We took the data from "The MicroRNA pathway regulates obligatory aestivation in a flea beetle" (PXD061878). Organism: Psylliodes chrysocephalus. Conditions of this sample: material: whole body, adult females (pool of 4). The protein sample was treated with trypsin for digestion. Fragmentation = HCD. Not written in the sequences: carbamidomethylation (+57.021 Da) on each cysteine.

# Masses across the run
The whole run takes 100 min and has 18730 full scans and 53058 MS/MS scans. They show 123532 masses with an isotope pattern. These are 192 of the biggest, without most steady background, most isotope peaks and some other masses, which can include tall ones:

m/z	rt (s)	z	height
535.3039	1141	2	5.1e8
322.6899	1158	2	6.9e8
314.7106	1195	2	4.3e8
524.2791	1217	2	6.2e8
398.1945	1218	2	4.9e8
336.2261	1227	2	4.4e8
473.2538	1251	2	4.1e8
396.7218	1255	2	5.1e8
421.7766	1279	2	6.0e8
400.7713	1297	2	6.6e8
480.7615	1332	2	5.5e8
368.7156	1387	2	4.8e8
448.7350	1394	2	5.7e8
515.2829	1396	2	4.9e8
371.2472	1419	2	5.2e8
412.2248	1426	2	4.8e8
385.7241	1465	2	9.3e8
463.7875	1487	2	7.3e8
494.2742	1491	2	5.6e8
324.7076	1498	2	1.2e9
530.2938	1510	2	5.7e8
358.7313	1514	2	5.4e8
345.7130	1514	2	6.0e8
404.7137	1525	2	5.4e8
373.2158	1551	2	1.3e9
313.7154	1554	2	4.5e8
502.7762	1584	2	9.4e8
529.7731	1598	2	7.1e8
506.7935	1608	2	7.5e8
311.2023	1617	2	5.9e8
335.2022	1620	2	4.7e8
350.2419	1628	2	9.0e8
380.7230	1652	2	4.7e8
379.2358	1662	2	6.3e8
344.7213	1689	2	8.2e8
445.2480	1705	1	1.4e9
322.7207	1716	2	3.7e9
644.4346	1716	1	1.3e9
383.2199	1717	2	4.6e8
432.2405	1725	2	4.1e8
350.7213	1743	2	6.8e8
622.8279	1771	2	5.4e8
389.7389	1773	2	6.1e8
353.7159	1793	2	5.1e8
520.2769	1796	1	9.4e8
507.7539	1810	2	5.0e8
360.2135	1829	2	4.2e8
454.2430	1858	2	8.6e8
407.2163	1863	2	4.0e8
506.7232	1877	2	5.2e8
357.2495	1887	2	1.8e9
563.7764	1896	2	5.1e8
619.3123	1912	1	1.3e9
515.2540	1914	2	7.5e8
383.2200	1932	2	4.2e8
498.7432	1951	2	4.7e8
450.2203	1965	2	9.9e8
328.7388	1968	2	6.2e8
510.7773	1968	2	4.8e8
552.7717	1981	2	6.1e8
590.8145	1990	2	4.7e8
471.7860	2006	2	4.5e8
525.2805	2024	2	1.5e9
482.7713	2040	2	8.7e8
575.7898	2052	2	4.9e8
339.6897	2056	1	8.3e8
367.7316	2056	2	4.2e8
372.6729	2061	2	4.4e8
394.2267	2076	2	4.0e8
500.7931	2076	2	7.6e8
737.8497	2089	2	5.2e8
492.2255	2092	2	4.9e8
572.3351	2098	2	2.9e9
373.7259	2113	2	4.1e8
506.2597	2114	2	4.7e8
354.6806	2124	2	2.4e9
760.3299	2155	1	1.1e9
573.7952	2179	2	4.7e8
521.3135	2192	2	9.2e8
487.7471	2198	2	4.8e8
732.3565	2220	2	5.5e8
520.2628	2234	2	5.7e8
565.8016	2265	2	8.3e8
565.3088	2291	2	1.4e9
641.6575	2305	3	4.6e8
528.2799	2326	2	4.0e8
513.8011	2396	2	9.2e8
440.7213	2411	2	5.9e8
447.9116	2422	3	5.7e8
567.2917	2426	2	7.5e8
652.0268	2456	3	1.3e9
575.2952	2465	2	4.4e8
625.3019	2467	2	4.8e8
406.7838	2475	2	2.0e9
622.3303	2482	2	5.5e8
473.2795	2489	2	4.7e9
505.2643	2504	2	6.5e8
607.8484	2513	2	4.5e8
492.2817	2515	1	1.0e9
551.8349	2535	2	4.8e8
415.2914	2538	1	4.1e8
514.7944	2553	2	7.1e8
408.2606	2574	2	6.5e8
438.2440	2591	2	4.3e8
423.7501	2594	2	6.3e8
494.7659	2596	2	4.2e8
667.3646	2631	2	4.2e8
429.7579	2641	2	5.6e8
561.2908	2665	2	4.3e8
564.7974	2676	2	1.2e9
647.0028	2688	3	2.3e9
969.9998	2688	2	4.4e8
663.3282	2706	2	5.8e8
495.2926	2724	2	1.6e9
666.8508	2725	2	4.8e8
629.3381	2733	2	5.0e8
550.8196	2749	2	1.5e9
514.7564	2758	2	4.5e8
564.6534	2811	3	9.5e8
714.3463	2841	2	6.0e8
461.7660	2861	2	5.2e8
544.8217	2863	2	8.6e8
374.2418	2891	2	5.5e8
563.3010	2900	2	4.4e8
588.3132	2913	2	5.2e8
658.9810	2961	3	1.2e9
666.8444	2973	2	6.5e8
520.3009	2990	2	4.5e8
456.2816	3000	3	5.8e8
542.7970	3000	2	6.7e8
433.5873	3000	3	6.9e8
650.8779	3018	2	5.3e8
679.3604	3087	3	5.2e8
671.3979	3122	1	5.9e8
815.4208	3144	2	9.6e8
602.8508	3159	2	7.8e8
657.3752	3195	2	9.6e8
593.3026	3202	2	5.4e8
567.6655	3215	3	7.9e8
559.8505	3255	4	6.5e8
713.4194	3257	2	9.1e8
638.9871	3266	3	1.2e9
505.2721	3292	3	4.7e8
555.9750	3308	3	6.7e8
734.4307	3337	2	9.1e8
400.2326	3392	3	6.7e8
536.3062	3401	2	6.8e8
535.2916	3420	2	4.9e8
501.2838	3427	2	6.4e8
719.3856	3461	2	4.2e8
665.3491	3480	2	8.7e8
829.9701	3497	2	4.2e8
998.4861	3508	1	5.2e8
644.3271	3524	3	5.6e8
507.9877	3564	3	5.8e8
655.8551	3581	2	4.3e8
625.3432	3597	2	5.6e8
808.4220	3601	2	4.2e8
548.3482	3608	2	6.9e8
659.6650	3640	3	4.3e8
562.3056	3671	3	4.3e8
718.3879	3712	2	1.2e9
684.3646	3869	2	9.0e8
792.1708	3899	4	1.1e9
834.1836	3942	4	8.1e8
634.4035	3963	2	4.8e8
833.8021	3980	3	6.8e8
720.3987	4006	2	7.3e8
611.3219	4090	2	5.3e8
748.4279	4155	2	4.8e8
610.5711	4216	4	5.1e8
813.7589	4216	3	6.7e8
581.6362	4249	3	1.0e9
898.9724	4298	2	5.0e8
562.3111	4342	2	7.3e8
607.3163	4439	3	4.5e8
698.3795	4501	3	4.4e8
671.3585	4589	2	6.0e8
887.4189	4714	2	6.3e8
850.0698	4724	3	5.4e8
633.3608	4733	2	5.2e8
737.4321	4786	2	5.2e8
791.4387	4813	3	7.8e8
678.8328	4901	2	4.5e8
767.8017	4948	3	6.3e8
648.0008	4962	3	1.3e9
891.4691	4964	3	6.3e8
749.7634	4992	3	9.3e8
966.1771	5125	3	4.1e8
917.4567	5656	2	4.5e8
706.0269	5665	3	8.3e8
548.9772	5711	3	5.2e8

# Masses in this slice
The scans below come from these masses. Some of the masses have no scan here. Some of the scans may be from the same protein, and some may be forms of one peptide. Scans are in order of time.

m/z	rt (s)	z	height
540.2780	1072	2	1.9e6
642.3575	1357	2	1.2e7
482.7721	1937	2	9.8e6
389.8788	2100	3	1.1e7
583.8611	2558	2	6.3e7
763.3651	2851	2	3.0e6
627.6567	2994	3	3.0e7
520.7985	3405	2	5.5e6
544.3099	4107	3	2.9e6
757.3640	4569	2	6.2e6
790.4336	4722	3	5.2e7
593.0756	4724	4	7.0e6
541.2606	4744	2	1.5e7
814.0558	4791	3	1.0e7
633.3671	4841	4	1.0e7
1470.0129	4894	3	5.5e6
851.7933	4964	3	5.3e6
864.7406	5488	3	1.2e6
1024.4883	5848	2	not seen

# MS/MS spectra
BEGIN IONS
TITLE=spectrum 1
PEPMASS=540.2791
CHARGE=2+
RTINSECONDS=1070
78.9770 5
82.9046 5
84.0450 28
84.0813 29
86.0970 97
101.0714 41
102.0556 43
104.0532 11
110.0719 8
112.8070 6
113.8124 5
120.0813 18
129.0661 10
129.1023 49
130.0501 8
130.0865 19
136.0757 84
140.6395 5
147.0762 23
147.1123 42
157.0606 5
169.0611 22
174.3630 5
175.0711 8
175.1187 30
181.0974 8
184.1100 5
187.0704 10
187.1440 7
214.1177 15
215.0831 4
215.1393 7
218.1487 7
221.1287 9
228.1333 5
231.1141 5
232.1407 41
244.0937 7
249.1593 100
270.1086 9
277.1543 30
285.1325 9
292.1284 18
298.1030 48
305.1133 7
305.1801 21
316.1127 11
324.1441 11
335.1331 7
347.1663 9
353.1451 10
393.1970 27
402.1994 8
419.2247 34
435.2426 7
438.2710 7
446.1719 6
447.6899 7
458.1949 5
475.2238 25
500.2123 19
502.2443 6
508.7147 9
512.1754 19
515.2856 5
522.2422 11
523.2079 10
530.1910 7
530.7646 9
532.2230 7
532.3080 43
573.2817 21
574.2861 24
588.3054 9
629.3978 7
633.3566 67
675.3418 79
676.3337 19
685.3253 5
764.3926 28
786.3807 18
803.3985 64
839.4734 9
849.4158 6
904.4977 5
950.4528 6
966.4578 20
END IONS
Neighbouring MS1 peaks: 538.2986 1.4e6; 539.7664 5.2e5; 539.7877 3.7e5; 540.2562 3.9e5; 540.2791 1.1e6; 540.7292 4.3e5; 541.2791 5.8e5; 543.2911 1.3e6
Best candidate: IYQSIQDGR
ID confidence: confident
Annotation: 175.1187: y1 | 232.1407: y2 | 347.1663: y3 | 475.2238: y4 | 588.3054: y5 | 675.3418: y6 | 803.3985: y7 | 402.1994: y7++ | 966.4578: y8 | 277.1543: b2 | 458.1949: y4-NH3 | 786.3807: y7-NH3 | 393.1970: y7-H2O++ | 249.1593: a2 | 84.0450: imm(Q-NH3) | 86.0970: imm(L/I) | 101.0714: imm(Q) | 136.0757: imm(Y)
Probable second peptide in the scan: EGEMTLNSAK (2+, m/z 540.26): 147.1123: y1 | 187.0704: b2 | 218.1487: y2 | 305.1801: y3 | 316.1127: b3 | 419.2247: y4 | 532.3080: y5 | 633.3566: y6 | 764.3926: y7 | 950.4528: y9

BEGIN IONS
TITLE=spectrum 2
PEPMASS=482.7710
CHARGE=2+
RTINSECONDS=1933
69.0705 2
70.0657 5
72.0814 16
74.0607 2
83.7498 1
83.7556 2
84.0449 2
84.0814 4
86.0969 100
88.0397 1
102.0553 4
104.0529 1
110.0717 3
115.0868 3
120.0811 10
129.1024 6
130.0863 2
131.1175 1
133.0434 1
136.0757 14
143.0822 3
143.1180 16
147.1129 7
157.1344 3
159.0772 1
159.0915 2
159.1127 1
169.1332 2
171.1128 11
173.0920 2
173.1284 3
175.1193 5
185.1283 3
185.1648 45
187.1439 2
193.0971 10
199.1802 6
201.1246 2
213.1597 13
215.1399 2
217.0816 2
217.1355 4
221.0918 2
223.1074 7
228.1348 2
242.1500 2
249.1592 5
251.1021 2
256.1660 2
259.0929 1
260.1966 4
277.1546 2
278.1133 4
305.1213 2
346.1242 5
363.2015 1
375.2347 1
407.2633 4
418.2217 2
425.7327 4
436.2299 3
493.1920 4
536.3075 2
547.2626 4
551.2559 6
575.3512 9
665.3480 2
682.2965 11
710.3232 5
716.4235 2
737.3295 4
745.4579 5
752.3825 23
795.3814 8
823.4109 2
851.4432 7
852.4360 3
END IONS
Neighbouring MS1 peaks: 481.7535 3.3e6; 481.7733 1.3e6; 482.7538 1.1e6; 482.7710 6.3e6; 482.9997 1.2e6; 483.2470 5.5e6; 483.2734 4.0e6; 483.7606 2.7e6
Best candidate: IVSEEFLK
ID confidence: confident
Annotation: 147.1129: y1 | 260.1966: y2 | 407.2633: y3 | 536.3075: y4 | 665.3480: y5 | 752.3825: y6 | 851.4432: y7 | 213.1597: b2 | 129.1024: y1-H2O | 130.0863: y1-NH3 | 185.1648: a2 | 217.0816: internal SE | 259.0929: internal EE | 346.1242: internal SEE | 493.1920: internal SEEF | 72.0814: imm(V) | 84.0449: imm(E-H2O) | 84.0814: imm(K-NH3) | 86.0969: imm(L/I) | 102.0553: imm(E) | 120.0811: imm(F)
Probable second peptide in the scan: AVIMDNFR (2+, m/z 483.25): 171.1128: b2 | 175.1193: y1 | 436.2299: y3 | 551.2559: y4 | 682.2965: y5 | 795.3814: y6

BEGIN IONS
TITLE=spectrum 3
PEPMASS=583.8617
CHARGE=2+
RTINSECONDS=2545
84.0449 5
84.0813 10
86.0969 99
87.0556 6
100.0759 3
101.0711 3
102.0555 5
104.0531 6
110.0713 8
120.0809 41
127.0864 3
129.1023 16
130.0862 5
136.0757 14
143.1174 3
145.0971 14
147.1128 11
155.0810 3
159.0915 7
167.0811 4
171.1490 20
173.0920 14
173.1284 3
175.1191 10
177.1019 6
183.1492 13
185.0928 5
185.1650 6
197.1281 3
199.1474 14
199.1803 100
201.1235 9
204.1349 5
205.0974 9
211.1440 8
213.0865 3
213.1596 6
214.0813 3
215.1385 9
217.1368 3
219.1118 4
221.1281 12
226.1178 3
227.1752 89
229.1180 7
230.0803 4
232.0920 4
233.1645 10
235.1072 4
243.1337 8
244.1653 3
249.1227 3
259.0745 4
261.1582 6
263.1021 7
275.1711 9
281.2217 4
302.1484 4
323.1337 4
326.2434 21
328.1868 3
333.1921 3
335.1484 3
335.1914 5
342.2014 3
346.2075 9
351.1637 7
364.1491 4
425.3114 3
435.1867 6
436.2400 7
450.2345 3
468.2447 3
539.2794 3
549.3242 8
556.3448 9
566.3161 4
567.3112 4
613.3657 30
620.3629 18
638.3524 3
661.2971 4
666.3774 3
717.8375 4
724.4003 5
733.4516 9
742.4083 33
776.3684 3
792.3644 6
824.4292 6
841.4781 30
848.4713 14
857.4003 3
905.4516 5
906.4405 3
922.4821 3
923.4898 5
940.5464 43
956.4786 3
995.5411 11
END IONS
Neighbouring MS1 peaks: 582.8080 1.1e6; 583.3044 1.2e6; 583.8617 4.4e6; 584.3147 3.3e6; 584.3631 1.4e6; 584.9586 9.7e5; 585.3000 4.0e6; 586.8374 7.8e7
Best candidate: IIVVEGPLAAGK
ID confidence: confident
Annotation: 147.1128: y1 | 204.1349: y2 | 275.1711: y3 | 346.2075: y4 | 556.3448: y6 | 613.3657: y7 | 742.4083: y8 | 841.4781: y9 | 940.5464: y10 | 227.1752: b2 | 326.2434: b3 | 425.3114: b4 | 129.1023: y1-H2O | 130.0862: y1-NH3 | 724.4003: y8-H2O | 199.1803: a2 | 127.0864: internal GP-CO | 155.0810: internal GP | 183.1492: internal PL-CO | 185.1650: internal IV-CO | 201.1235: internal VE-CO | 211.1440: internal PL | 213.1596: internal IV | 229.1180: internal VE | 328.1868: internal VVE | 84.0449: imm(E-H2O) | 84.0813: imm(K-NH3) | 86.0969: imm(L/I) | 102.0555: imm(E)

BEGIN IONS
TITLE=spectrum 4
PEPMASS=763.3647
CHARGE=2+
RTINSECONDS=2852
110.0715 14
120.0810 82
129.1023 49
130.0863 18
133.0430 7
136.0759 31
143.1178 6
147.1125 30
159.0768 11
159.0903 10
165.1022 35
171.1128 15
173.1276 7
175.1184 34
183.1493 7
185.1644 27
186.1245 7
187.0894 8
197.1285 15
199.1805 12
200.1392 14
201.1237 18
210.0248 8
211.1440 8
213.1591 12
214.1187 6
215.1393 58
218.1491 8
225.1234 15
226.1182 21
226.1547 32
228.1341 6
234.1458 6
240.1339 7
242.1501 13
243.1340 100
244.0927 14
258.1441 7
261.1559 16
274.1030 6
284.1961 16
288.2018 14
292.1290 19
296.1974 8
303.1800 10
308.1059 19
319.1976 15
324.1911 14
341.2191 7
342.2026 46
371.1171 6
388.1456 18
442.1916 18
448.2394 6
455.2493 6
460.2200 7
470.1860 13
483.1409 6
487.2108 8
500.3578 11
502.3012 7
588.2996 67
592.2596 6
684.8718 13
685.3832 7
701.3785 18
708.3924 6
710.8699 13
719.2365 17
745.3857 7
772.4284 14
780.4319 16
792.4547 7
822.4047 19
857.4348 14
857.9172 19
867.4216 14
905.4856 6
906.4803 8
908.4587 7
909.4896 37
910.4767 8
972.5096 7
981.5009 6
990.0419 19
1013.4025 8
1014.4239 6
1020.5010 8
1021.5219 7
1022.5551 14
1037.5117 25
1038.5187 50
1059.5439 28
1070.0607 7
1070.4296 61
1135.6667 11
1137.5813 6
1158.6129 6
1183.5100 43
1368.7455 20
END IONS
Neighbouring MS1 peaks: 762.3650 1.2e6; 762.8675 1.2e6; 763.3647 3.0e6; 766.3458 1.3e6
Best candidate: TGDNVEEAFLETAK isolated at M+2
ID confidence: confident
Annotation: 147.1125: y1 | 218.1491: y2 | 319.1976: y3 | 448.2394: y4 | 708.3924: y6 | 1037.5117: y9 | 159.0768: b2 | 274.1030: b3 | 388.1456: b4 | 487.2108: b5 | 129.1023: y1-H2O | 130.0863: y1-NH3 | 200.1392: y2-H2O | 201.1237: y2-NH3 | 371.1171: b4-NH3 | 470.1860: b5-NH3 | 120.0810: imm(F) | 1038.5187: y9 13C

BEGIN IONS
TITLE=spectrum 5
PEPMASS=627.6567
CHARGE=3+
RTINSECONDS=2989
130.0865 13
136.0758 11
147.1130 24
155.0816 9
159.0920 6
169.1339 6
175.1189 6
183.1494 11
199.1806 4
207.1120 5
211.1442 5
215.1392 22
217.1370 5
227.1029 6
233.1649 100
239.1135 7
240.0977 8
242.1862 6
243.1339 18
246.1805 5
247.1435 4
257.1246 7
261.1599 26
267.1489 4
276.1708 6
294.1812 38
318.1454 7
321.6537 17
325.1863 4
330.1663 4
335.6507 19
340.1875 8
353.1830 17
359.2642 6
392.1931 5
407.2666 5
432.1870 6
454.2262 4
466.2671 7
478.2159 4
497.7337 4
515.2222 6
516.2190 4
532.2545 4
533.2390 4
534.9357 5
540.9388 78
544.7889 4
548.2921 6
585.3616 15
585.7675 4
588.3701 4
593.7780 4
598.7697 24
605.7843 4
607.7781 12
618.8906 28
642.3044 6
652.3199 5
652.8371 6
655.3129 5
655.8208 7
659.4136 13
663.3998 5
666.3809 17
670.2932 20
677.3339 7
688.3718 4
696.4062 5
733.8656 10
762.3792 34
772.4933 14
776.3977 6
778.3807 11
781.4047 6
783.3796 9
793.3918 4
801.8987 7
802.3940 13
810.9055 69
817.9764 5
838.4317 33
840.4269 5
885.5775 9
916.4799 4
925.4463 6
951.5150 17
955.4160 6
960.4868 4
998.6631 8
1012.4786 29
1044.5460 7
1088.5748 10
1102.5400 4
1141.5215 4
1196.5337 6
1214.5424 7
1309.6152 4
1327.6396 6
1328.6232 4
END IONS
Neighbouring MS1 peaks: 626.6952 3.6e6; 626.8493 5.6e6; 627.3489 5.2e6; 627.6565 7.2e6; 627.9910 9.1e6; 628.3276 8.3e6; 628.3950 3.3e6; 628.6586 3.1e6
Best candidate: FLPGYNTHLGDTGTIFK
ID confidence: confident
Annotation: 147.1130: y1 | 294.1812: y2 | 407.2666: y3 | 666.3809: y6 | 781.4047: y7 | 838.4317: y8 | 951.5150: y9 | 1088.5748: y10 | 544.7889: y10++ | 733.8656: y13++ | 762.3792: y14++ | 810.9055: y15++ | 540.9388: y15+++ | 261.1599: b2 | 793.3918: b7 | 130.0865: y1-NH3 | 276.1708: y2-H2O | 801.8987: y15-H2O++ | 802.3940: y15-NH3++ | 233.1649: a2 | 318.1454: internal PGY | 432.1870: internal PGYN | 516.2190: internal YNTH | 533.2390: internal PGYNT | 670.2932: internal PGYNTH | 136.0758: imm(Y)

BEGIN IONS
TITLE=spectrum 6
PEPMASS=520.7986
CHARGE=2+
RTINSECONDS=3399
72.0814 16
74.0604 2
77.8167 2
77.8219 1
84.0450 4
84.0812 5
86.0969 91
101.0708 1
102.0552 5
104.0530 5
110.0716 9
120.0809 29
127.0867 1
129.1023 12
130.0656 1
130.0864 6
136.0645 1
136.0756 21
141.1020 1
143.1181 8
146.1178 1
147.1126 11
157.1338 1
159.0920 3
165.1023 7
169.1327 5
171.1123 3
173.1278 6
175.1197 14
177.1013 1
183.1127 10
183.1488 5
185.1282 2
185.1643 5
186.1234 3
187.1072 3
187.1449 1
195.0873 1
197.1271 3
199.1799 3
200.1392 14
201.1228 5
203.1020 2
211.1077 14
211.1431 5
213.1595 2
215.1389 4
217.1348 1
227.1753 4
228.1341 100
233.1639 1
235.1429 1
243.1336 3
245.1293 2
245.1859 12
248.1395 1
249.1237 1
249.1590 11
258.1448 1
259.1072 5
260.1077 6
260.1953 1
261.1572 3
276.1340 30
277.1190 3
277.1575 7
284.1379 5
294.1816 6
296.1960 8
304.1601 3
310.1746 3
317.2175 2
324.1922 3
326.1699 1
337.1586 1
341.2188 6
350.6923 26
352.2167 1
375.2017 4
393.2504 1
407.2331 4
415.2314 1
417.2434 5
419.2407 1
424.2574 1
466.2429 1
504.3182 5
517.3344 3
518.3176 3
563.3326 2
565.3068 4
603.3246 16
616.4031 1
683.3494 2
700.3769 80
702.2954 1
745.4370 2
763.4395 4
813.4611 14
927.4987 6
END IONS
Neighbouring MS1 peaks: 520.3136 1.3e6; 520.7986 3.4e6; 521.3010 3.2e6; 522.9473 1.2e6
Best candidate: LNLPWIER
ID confidence: confident
Annotation: 175.1197: y1 | 304.1601: y2 | 417.2434: y3 | 603.3246: y4 | 700.3769: y5 | 350.6923: y5++ | 813.4611: y6 | 407.2331: y6++ | 927.4987: y7 | 228.1341: b2 | 341.2188: b3 | 683.3494: y5-NH3 | 211.1077: b2-NH3 | 324.1922: b3-NH3 | 200.1392: a2 | 183.1488: internal LP-CO | 211.1431: internal LP | 215.1389: internal IE-CO | 243.1336: internal IE | 284.1379: internal PW | 84.0450: imm(E-H2O) | 86.0969: imm(L/I) | 102.0552: imm(E) | 159.0920: imm(W)

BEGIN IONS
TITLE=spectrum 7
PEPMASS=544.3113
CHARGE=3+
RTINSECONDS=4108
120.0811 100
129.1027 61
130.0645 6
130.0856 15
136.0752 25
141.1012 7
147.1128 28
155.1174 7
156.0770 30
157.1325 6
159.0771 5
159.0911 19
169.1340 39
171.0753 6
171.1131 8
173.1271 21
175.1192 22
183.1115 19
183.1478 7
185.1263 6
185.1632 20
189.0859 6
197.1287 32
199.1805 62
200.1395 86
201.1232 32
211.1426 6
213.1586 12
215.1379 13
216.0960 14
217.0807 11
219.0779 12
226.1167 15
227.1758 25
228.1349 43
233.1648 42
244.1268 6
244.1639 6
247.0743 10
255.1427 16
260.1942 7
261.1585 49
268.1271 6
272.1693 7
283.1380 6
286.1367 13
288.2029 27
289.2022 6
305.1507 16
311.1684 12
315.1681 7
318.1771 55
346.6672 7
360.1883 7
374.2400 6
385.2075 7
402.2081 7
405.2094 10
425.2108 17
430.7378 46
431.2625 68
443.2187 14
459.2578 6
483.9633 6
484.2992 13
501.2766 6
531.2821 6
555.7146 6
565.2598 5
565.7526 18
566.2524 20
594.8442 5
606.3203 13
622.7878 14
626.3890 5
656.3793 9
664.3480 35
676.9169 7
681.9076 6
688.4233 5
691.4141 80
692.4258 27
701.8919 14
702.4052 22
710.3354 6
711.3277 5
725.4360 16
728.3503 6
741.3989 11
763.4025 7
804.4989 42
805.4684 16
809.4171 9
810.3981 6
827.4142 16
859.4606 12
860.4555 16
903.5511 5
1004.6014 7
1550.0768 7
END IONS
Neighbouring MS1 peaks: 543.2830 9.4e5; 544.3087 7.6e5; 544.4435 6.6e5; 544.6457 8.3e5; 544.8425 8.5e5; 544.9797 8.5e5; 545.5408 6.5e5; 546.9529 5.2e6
Best candidate: NLTNPSTVIFLIGNK
ID confidence: confident
Annotation: 147.1128: y1 | 261.1585: y2 | 318.1771: y3 | 431.2625: y4 | 691.4141: y6 | 804.4989: y7 | 903.5511: y8 | 1004.6014: y9 | 594.8442: y11++ | 702.4052: y13++ | 228.1349: b2 | 443.2187: b4 | 728.3503: b7 | 827.4142: b8 | 129.1027: y1-H2O | 130.0856: y1-NH3 | 244.1268: y2-NH3 | 311.1684: b3-H2O | 425.2108: b4-H2O | 710.3354: b7-H2O | 711.3277: b7-NH3 | 809.4171: b8-H2O | 810.3981: b8-NH3 | 200.1395: a2 | 385.2075: internal PSTV | 120.0811: imm(F)

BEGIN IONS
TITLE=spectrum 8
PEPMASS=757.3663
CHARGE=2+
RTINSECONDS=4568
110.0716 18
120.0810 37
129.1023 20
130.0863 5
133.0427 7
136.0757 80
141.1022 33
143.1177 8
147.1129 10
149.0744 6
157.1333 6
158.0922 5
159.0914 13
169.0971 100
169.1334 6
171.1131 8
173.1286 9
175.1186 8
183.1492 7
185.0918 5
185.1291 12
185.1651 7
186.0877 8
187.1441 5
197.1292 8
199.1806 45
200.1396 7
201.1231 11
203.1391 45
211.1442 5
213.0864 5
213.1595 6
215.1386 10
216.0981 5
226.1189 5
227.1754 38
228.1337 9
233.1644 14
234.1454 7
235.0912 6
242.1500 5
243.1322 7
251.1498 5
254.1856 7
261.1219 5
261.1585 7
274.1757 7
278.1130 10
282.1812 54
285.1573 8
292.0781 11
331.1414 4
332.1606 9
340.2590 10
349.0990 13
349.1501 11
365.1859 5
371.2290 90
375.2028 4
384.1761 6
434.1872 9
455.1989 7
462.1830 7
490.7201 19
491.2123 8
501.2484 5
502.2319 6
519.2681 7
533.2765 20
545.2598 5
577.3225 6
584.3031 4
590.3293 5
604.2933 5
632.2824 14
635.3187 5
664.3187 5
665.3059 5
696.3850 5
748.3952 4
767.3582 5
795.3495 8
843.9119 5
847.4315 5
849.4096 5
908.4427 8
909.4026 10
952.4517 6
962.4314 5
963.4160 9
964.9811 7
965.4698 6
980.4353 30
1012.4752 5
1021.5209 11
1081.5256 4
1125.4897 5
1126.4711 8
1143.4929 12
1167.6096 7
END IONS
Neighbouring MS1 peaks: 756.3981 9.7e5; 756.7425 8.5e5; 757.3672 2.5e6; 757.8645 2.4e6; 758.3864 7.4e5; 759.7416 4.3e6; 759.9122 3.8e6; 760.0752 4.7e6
Best candidate: MCGIGLYNAYPALA
ID confidence: leaning
Annotation: 203.1391: y2 | 274.1757: y3 | 371.2290: y4 | 292.0781: b2 | 349.0990: b3 | 462.1830: b4 | 632.2824: b6 | 795.3495: b7 | 909.4026: b8 | 980.4353: b9 | 1143.4929: b10 | 185.1291: y2-H2O | 962.4314: b9-H2O | 963.4160: b9-NH3 | 1125.4897: b10-H2O | 1126.4711: b10-NH3 | 434.1872: a4 | 604.2933: a6 | 767.3582: a7 | 228.1337: internal GIG | 282.1812: internal PAL | 331.1414: internal CGI | 332.1606: internal AYP | 349.1501: internal YNA | 133.0427: imm(C(cam)) | 136.0757: imm(Y)

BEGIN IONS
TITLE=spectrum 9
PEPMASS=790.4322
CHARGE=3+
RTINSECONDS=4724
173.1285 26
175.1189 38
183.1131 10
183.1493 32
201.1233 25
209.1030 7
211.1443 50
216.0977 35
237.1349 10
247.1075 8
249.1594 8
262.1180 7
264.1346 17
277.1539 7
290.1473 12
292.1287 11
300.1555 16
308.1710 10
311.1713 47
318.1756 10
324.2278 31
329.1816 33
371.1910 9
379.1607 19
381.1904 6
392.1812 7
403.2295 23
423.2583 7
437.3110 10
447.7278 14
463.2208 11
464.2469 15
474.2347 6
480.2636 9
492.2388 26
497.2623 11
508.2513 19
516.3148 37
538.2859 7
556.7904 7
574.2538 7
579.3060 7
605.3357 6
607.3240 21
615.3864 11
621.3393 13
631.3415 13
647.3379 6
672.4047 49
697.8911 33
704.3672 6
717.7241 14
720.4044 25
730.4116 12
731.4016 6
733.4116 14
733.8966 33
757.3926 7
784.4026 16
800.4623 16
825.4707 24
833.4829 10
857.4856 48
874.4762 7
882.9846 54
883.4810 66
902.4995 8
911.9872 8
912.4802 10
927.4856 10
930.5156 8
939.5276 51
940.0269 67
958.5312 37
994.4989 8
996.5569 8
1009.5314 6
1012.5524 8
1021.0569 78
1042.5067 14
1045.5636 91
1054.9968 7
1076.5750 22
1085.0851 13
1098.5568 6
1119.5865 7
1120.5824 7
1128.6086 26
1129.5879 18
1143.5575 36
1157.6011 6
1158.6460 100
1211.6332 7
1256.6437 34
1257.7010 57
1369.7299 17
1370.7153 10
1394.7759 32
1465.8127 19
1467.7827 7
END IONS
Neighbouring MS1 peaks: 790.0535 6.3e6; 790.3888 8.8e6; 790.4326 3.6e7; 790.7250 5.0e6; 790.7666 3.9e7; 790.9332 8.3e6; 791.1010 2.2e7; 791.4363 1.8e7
Best candidate: LSQYIDALAHVLSTGQGVILDR
ID confidence: confident
Annotation: 175.1189: y1 | 290.1473: y2 | 403.2295: y3 | 516.3148: y4 | 615.3864: y5 | 672.4047: y6 | 800.4623: y7 | 857.4856: y8 | 958.5312: y9 | 1045.5636: y10 | 1158.6460: y11 | 1394.7759: y13 | 697.8911: y13++ | 1465.8127: y14 | 733.4116: y14++ | 825.4707: y16++ | 882.9846: y17++ | 939.5276: y18++ | 1021.0569: y19++ | 1085.0851: y20++ | 1128.6086: y21++ | 201.1233: b2 | 329.1816: b3 | 556.7904: b10++ | 1211.6332: b11 | 927.4856: b18++ | 874.4762: y17-NH3++ | 930.5156: y18-H2O++ | 1012.5524: y19-NH3++ | 1076.5750: y20-NH3++ | 183.1131: b2-H2O | 311.1713: b3-H2O | 474.2347: b4-H2O | 173.1285: a2 | 209.1030: internal AH | 216.0977: internal SQ | 237.1349: internal HV | 249.1594: internal YI-CO | 264.1346: internal QY-CO | 277.1539: internal YI | 292.1287: internal QY | 300.1555: internal IDA | 308.1710: internal AHV | 371.1910: internal DALA | 379.1607: internal SQY | 392.1812: internal YID | 463.2208: internal YIDA | 883.4810: y17++ 13C | 940.0269: y18++ 13C
Probable second peptide in the scan: LPILTDFEIDYIK (2+, m/z 790.44): 211.1443: b2 | 324.2278: b3 | 423.2583: y3 | 437.3110: b4 | 538.2859: y4 | 1042.5067: y8 | 1143.5575: y9 | 1157.6011: b10 | 1256.6437: y10 | 1369.7299: y11

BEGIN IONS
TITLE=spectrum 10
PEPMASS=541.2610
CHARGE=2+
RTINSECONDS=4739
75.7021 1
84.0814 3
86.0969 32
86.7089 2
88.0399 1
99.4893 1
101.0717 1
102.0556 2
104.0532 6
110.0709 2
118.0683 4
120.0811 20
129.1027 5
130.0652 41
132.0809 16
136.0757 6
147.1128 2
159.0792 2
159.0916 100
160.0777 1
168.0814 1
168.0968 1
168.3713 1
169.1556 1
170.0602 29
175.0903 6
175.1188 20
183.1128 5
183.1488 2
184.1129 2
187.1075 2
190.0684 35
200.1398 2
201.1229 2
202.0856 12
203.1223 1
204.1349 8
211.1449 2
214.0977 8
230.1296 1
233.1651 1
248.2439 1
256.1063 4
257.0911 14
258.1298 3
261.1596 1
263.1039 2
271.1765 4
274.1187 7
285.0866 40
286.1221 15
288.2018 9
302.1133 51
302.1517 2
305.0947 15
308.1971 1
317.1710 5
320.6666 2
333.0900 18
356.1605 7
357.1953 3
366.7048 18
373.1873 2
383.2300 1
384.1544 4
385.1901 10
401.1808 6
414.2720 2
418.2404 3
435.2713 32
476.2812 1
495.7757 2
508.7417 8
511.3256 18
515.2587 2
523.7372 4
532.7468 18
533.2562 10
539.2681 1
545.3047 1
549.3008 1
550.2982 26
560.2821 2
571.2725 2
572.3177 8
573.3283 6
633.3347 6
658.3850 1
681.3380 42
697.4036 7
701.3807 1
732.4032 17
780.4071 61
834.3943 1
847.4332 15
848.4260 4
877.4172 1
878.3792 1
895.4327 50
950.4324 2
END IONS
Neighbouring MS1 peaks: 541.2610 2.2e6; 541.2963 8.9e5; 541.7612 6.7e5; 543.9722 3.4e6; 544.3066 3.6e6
Best candidate: WDVMDFLR
ID confidence: confident
Annotation: 175.1188: y1 | 288.2018: y2 | 435.2713: y3 | 550.2982: y4 | 681.3380: y5 | 780.4071: y6 | 895.4327: y7 | 302.1133: b2 | 401.1808: b3 | 271.1765: y2-NH3 | 418.2404: y3-NH3 | 877.4172: y7-H2O | 274.1187: a2 | 373.1873: a3 | 532.7468: p-NH3++ | 233.1651: internal FL-CO | 261.1596: internal FL | 263.1039: internal DF | 86.0969: imm(L/I) | 88.0399: imm(D) | 104.0532: imm(M) | 120.0811: imm(F) | 159.0916: imm(W)

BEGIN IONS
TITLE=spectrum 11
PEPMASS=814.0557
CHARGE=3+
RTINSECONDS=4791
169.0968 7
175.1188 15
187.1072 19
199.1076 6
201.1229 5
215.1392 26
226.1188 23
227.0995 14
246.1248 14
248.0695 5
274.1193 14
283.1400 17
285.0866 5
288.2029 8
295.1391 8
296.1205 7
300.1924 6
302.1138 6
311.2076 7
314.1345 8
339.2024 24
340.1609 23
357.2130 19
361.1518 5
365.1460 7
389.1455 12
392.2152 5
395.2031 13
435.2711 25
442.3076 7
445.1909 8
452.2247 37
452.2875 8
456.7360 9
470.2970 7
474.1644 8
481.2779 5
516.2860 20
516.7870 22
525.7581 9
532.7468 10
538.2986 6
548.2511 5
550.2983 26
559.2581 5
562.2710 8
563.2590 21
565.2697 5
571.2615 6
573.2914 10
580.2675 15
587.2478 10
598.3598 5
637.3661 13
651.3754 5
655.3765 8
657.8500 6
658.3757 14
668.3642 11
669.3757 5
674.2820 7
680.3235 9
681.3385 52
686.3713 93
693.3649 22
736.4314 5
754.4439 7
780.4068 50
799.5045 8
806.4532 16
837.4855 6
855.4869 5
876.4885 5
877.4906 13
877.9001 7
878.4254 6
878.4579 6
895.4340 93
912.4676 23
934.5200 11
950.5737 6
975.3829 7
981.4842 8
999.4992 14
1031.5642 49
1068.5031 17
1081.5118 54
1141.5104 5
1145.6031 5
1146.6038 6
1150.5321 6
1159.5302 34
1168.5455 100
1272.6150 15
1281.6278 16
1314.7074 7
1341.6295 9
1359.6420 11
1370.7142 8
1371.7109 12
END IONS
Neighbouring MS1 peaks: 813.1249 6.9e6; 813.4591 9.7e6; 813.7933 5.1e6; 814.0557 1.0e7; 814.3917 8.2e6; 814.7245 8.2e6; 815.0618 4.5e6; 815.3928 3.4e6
Compared with scan 10, the neutral mass is about 1358.64 Da heavier. Shared peaks include scan 10's y1, y2, y3, y4, y5, y6 and y7.
Best candidate: KLDSELPESCISWDVMDFLR
ID confidence: confident
Annotation: 175.1188: y1 | 288.2029: y2 | 435.2711: y3 | 550.2983: y4 | 681.3385: y5 | 780.4068: y6 | 895.4340: y7 | 1081.5118: y8 | 1168.5455: y9 | 1281.6278: y10 | 877.9001: y14++ | 357.2130: b3 | 573.2914: b5 | 686.3713: b6 | 392.2152: b7++ | 912.4676: b8 | 456.7360: b8++ | 999.4992: b9 | 1159.5302: b10 | 580.2675: b10++ | 1272.6150: b11 | 1359.6420: b12 | 680.3235: b12++ | 532.7468: y8-NH3++ | 1150.5321: y9-H2O | 339.2024: b3-H2O | 668.3642: b6-H2O | 981.4842: b9-H2O | 1141.5104: b10-H2O | 571.2615: b10-H2O++ | 1341.6295: b12-H2O | 658.3757: a6 | 201.1229: internal IS | 246.1248: internal CI-CO | 248.0695: internal SC | 274.1193: internal CI | 302.1138: internal WD | 314.1345: internal PES | 361.1518: internal SCI | 389.1455: internal SWD | 445.1909: internal LDSE | 474.1644: internal PESC | 587.2478: internal PESCI | 674.2820: internal PESCIS

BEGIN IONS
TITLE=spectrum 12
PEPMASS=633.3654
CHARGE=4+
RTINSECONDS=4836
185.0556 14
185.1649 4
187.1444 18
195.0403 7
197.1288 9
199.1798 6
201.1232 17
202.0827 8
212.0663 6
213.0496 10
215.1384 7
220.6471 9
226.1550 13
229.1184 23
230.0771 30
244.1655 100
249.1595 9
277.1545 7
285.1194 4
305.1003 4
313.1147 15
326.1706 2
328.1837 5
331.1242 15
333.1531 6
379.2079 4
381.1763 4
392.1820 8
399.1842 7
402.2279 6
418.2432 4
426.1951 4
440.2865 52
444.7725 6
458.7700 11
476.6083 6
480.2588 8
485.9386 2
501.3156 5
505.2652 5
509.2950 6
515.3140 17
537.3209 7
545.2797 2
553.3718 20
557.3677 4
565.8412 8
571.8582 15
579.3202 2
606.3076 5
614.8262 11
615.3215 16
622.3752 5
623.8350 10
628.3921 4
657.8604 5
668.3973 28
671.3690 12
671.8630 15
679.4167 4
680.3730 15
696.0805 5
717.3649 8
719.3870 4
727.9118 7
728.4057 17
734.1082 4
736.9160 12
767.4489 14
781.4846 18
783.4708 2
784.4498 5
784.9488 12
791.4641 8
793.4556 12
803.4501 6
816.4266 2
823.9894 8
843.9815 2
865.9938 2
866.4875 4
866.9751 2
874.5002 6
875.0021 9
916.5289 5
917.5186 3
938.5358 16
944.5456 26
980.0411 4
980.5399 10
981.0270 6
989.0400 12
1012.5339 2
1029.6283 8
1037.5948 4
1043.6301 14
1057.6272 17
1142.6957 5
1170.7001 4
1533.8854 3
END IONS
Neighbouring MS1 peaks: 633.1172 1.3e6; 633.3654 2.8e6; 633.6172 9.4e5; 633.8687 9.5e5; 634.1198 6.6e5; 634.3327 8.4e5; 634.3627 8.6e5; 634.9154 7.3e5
Best candidate: DNTIGELLRPHLIIYLDIPVPK isolated at M+1
ID confidence: confident
Annotation: 244.1655: y2 | 440.2865: y4 | 220.6471: y4++ | 553.3718: y5 | 668.3973: y6 | 781.4846: y7 | 944.5456: y8 | 1057.6272: y9 | 1170.7001: y10 | 1043.6301: y18++ | 696.0805: y18+++ | 230.0771: b2 | 331.1242: b3 | 1012.5339: b9 | 623.8350: b11++ | 680.3730: b12++ | 736.9160: b13++ | 793.4556: b14++ | 989.0400: b17++ | 226.1550: y2-H2O | 212.0663: b2-H2O | 213.0496: b2-NH3 | 313.1147: b3-H2O | 426.1951: b4-H2O | 614.8262: b11-H2O++ | 615.3215: b11-NH3++ | 671.3690: b12-H2O++ | 671.8630: b12-NH3++ | 727.9118: b13-H2O++ | 728.4057: b13-NH3++ | 784.4498: b14-H2O++ | 784.9488: b14-NH3++ | 865.9938: b15-H2O++ | 866.4875: b15-NH3++ | 980.0411: b17-H2O++ | 980.5399: b17-NH3++ | 202.0827: a2 | 187.1444: internal TI-CO | 197.1288: internal PV | 201.1232: internal LD-CO | 215.1384: internal TI | 229.1184: internal LD | 249.1595: internal IY-CO | 277.1545: internal IY | 326.1706: internal DIP | 392.1820: internal YLD | 505.2652: internal IYLD

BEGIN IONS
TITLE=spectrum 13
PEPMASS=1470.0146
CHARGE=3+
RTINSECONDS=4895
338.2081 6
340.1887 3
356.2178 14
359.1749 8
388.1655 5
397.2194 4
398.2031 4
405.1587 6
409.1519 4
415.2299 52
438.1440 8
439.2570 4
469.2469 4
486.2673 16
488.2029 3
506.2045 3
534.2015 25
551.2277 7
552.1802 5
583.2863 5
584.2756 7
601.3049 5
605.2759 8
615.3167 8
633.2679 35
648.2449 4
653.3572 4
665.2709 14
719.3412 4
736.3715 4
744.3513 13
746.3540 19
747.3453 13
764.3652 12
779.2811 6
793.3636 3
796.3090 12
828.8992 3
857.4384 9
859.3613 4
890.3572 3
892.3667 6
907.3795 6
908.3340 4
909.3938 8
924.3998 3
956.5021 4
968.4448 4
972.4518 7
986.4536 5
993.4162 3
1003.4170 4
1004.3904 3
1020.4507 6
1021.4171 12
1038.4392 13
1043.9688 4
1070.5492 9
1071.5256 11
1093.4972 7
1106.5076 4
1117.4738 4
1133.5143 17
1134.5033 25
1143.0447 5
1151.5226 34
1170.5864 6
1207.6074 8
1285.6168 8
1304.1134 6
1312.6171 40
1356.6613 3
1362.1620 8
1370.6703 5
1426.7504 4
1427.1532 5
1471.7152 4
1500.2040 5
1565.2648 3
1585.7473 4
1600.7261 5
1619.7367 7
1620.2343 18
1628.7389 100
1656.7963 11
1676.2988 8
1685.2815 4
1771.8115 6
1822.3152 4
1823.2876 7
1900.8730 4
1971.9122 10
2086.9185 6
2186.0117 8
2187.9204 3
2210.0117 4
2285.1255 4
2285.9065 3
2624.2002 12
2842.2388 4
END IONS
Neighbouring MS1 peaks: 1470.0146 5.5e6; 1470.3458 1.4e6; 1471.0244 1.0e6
Best candidate: EILMNYCNIPCFEVPELVVDAEDANTYHNVIEEAPGNK isolated at M+1
ID confidence: confident
Annotation: 415.2299: y4 | 486.2673: y5 | 615.3167: y6 | 744.3513: y7 | 857.4384: y8 | 956.5021: y9 | 1070.5492: y10 | 1207.6074: y11 | 1370.6703: y12 | 1471.7152: y13 | 736.3715: y13++ | 1585.7473: y14 | 1656.7963: y15 | 828.8992: y15++ | 1771.8115: y16 | 1900.8730: y17 | 1971.9122: y18 | 986.4536: y18++ | 2086.9185: y19 | 1043.9688: y19++ | 2186.0117: y20 | 1093.4972: y20++ | 1143.0447: y21++ | 2624.2002: y24 | 1312.6171: y24++ | 1362.1620: y25++ | 1500.2040: y27++ | 1628.7389: y29++ | 1685.2815: y30++ | 1822.3152: y32++ | 356.2178: b3 | 601.3049: b5 | 764.3652: b6 | 924.3998: b7 | 1038.4392: b8 | 1151.5226: b9 | 397.2194: y4-H2O | 398.2031: y4-NH3 | 1304.1134: y24-NH3++ | 1619.7367: y29-H2O++ | 1620.2343: y29-NH3++ | 1676.2988: y30-H2O++ | 338.2081: b3-H2O | 469.2469: b4-H2O | 583.2863: b5-H2O | 584.2756: b5-NH3 | 746.3540: b6-H2O | 747.3453: b6-NH3 | 907.3795: b7-NH3 | 1021.4171: b8-NH3 | 1133.5143: b9-H2O | 1134.5033: b9-NH3 | 340.1887: internal PEL | 359.1749: internal LMN | 388.1655: internal CNI | 405.1587: internal PCF | 409.1519: internal MNY | 438.1440: internal NYC | 439.2570: internal VPEL | 534.2015: internal PCFE | 551.2277: internal YCNI | 633.2679: internal PCFEV

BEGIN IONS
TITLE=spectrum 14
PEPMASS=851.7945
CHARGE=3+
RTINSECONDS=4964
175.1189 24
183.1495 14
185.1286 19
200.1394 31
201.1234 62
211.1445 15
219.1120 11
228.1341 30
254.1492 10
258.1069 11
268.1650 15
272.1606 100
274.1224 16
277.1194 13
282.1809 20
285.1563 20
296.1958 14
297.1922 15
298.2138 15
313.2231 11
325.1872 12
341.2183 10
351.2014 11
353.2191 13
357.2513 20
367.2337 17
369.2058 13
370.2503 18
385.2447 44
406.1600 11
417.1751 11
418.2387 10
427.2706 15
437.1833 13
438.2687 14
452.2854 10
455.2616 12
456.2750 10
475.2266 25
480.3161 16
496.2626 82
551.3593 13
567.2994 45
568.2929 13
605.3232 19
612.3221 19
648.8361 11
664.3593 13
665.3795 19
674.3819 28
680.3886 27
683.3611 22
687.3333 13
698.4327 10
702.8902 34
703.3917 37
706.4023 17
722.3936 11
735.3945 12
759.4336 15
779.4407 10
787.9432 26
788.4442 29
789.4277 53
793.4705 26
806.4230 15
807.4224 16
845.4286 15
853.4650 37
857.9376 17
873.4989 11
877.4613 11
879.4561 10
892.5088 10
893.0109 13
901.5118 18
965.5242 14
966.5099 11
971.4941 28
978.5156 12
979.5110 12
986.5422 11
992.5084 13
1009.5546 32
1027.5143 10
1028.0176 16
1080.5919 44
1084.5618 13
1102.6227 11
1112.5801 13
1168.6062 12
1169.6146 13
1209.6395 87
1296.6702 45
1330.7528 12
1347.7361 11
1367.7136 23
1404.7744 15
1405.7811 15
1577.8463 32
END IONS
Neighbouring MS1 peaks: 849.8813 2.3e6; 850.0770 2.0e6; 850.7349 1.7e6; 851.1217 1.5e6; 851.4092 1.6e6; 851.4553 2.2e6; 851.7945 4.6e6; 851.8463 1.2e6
Best candidate: TVALLAFEEPLASPFGDLLAPSHR isolated at M+2
ID confidence: confident
Annotation: 175.1189: y1 | 496.2626: y4 | 567.2994: y5 | 680.3886: y6 | 793.4705: y7 | 965.5242: y9 | 1112.5801: y10 | 1209.6395: y11 | 605.3232: y11++ | 1296.6702: y12 | 648.8361: y12++ | 1367.7136: y13 | 1577.8463: y15 | 789.4277: y15++ | 1027.5143: y19++ | 201.1234: b2 | 272.1606: b3 | 385.2447: b4 | 845.4286: y16-NH3++ | 254.1492: b3-H2O | 367.2337: b4-H2O | 480.3161: b5-H2O | 551.3593: b6-H2O | 357.2513: a4 | 282.1809: internal PLA | 298.2138: internal ALL | 406.1600: internal FEE | 417.1751: internal PFGD | 1028.0176: y19++ 13C

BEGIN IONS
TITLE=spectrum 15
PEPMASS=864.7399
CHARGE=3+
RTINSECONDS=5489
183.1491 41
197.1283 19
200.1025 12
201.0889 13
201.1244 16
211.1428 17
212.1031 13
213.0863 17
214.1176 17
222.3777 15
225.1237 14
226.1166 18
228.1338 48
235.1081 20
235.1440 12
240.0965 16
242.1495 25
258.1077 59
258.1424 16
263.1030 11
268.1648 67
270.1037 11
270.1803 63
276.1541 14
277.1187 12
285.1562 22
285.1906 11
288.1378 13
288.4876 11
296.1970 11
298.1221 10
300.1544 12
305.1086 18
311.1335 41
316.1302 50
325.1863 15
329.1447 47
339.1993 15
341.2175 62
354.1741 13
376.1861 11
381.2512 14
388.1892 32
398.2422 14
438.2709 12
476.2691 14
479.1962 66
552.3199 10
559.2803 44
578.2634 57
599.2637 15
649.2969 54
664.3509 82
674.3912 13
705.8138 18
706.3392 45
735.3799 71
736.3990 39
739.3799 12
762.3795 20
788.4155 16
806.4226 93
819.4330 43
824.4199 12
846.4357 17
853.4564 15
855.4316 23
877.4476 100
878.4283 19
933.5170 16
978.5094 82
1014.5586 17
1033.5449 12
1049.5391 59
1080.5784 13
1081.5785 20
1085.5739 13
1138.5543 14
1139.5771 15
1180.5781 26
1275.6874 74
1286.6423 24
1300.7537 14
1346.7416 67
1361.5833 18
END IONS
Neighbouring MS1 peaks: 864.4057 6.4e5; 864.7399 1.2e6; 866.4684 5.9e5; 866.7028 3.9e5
Best candidate: unidentified

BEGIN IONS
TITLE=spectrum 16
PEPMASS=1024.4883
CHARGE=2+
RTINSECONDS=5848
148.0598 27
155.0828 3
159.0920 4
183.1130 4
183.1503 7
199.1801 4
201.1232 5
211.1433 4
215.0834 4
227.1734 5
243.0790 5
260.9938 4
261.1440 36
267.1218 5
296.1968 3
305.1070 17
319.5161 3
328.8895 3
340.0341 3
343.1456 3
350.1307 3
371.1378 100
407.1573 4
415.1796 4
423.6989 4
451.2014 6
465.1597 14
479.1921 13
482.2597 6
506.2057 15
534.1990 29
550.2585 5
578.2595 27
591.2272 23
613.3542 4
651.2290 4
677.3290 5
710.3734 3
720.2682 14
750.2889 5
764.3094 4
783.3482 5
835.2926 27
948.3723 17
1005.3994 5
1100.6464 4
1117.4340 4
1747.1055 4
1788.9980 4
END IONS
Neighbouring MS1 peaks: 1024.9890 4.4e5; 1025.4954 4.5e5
Best candidate: no confident match

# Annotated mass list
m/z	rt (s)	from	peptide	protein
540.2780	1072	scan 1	IYQSIQDGR	Ras-related protein Rab-14 (A0A9P0G9K5)
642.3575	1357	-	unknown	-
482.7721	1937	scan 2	IVSEEFLK	Actin-related protein 2/3 complex subunit 4 (A0A9P0D459)
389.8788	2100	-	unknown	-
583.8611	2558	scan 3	IIVVEGPLAAGK	NADH dehydrogenase [ubiquinone] 1 alpha subcomplex subunit 10, mitochondrial (A0A9P0CRQ9)
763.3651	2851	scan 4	TGDNVEEAFLETAK isolated at M+2	Ras-related protein Rab-14 (A0A9P0G9K5)
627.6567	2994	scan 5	FLPGYNTHLGDTGTIFK	NADH dehydrogenase [ubiquinone] 1 alpha subcomplex subunit 10, mitochondrial (A0A9P0CRQ9)
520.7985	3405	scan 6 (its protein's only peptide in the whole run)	LNLPWIER	Uncharacterized protein (A0A9P0GAY1) (rests on one peptide)
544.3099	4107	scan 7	NLTNPSTVIFLIGNK	Ras-related protein Rab-14 (A0A9P0G9K5)
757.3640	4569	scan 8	MCGIGLYNAYPALA (uncertain)	-
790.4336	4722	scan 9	LSQYIDALAHVLSTGQGVILDR	NADH dehydrogenase [ubiquinone] 1 alpha subcomplex subunit 10, mitochondrial (A0A9P0CRQ9)
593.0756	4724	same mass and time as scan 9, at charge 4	LSQYIDALAHVLSTGQGVILDR	NADH dehydrogenase [ubiquinone] 1 alpha subcomplex subunit 10, mitochondrial (A0A9P0CRQ9)
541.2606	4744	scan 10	WDVMDFLR	NADH dehydrogenase [ubiquinone] 1 alpha subcomplex subunit 10, mitochondrial (A0A9P0CRQ9)
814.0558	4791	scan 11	KLDSELPESCISWDVMDFLR	NADH dehydrogenase [ubiquinone] 1 alpha subcomplex subunit 10, mitochondrial (A0A9P0CRQ9)
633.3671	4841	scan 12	DNTIGELLRPHLIIYLDIPVPK isolated at M+1	NADH dehydrogenase [ubiquinone] 1 alpha subcomplex subunit 10, mitochondrial (A0A9P0CRQ9)
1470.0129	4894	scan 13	EILMNYCNIPCFEVPELVVDAEDANTYHNVIEEAPGNK isolated at M+1	NADH dehydrogenase [ubiquinone] 1 alpha subcomplex subunit 10, mitochondrial (A0A9P0CRQ9)
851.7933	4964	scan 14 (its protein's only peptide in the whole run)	TVALLAFEEPLASPFGDLLAPSHR isolated at M+2	CTLH domain-containing protein (A0A9P0CI51) (rests on one peptide)
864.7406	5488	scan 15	unknown	-
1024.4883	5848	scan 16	unknown	-

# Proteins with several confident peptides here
- Scans 1, 4 and 7: 3 peptides of Ras-related protein Rab-14 (PSYICH_LOCUS5984, A0A9P0G9K5). These scans cover residues 111-125, 157-170 and 172-180 of its 215 residues.
- Scans 3, 5, 9, 10, 11, 12 and 13: 7 peptides of NADH dehydrogenase [ubiquinone] 1 alpha subcomplex subunit 10, mitochondrial (PSYICH_LOCUS6308, A0A9P0CRQ9). These scans cover residues 78-89, 124-143, 162-183, 214-235 and 336-390 of its 407 residues.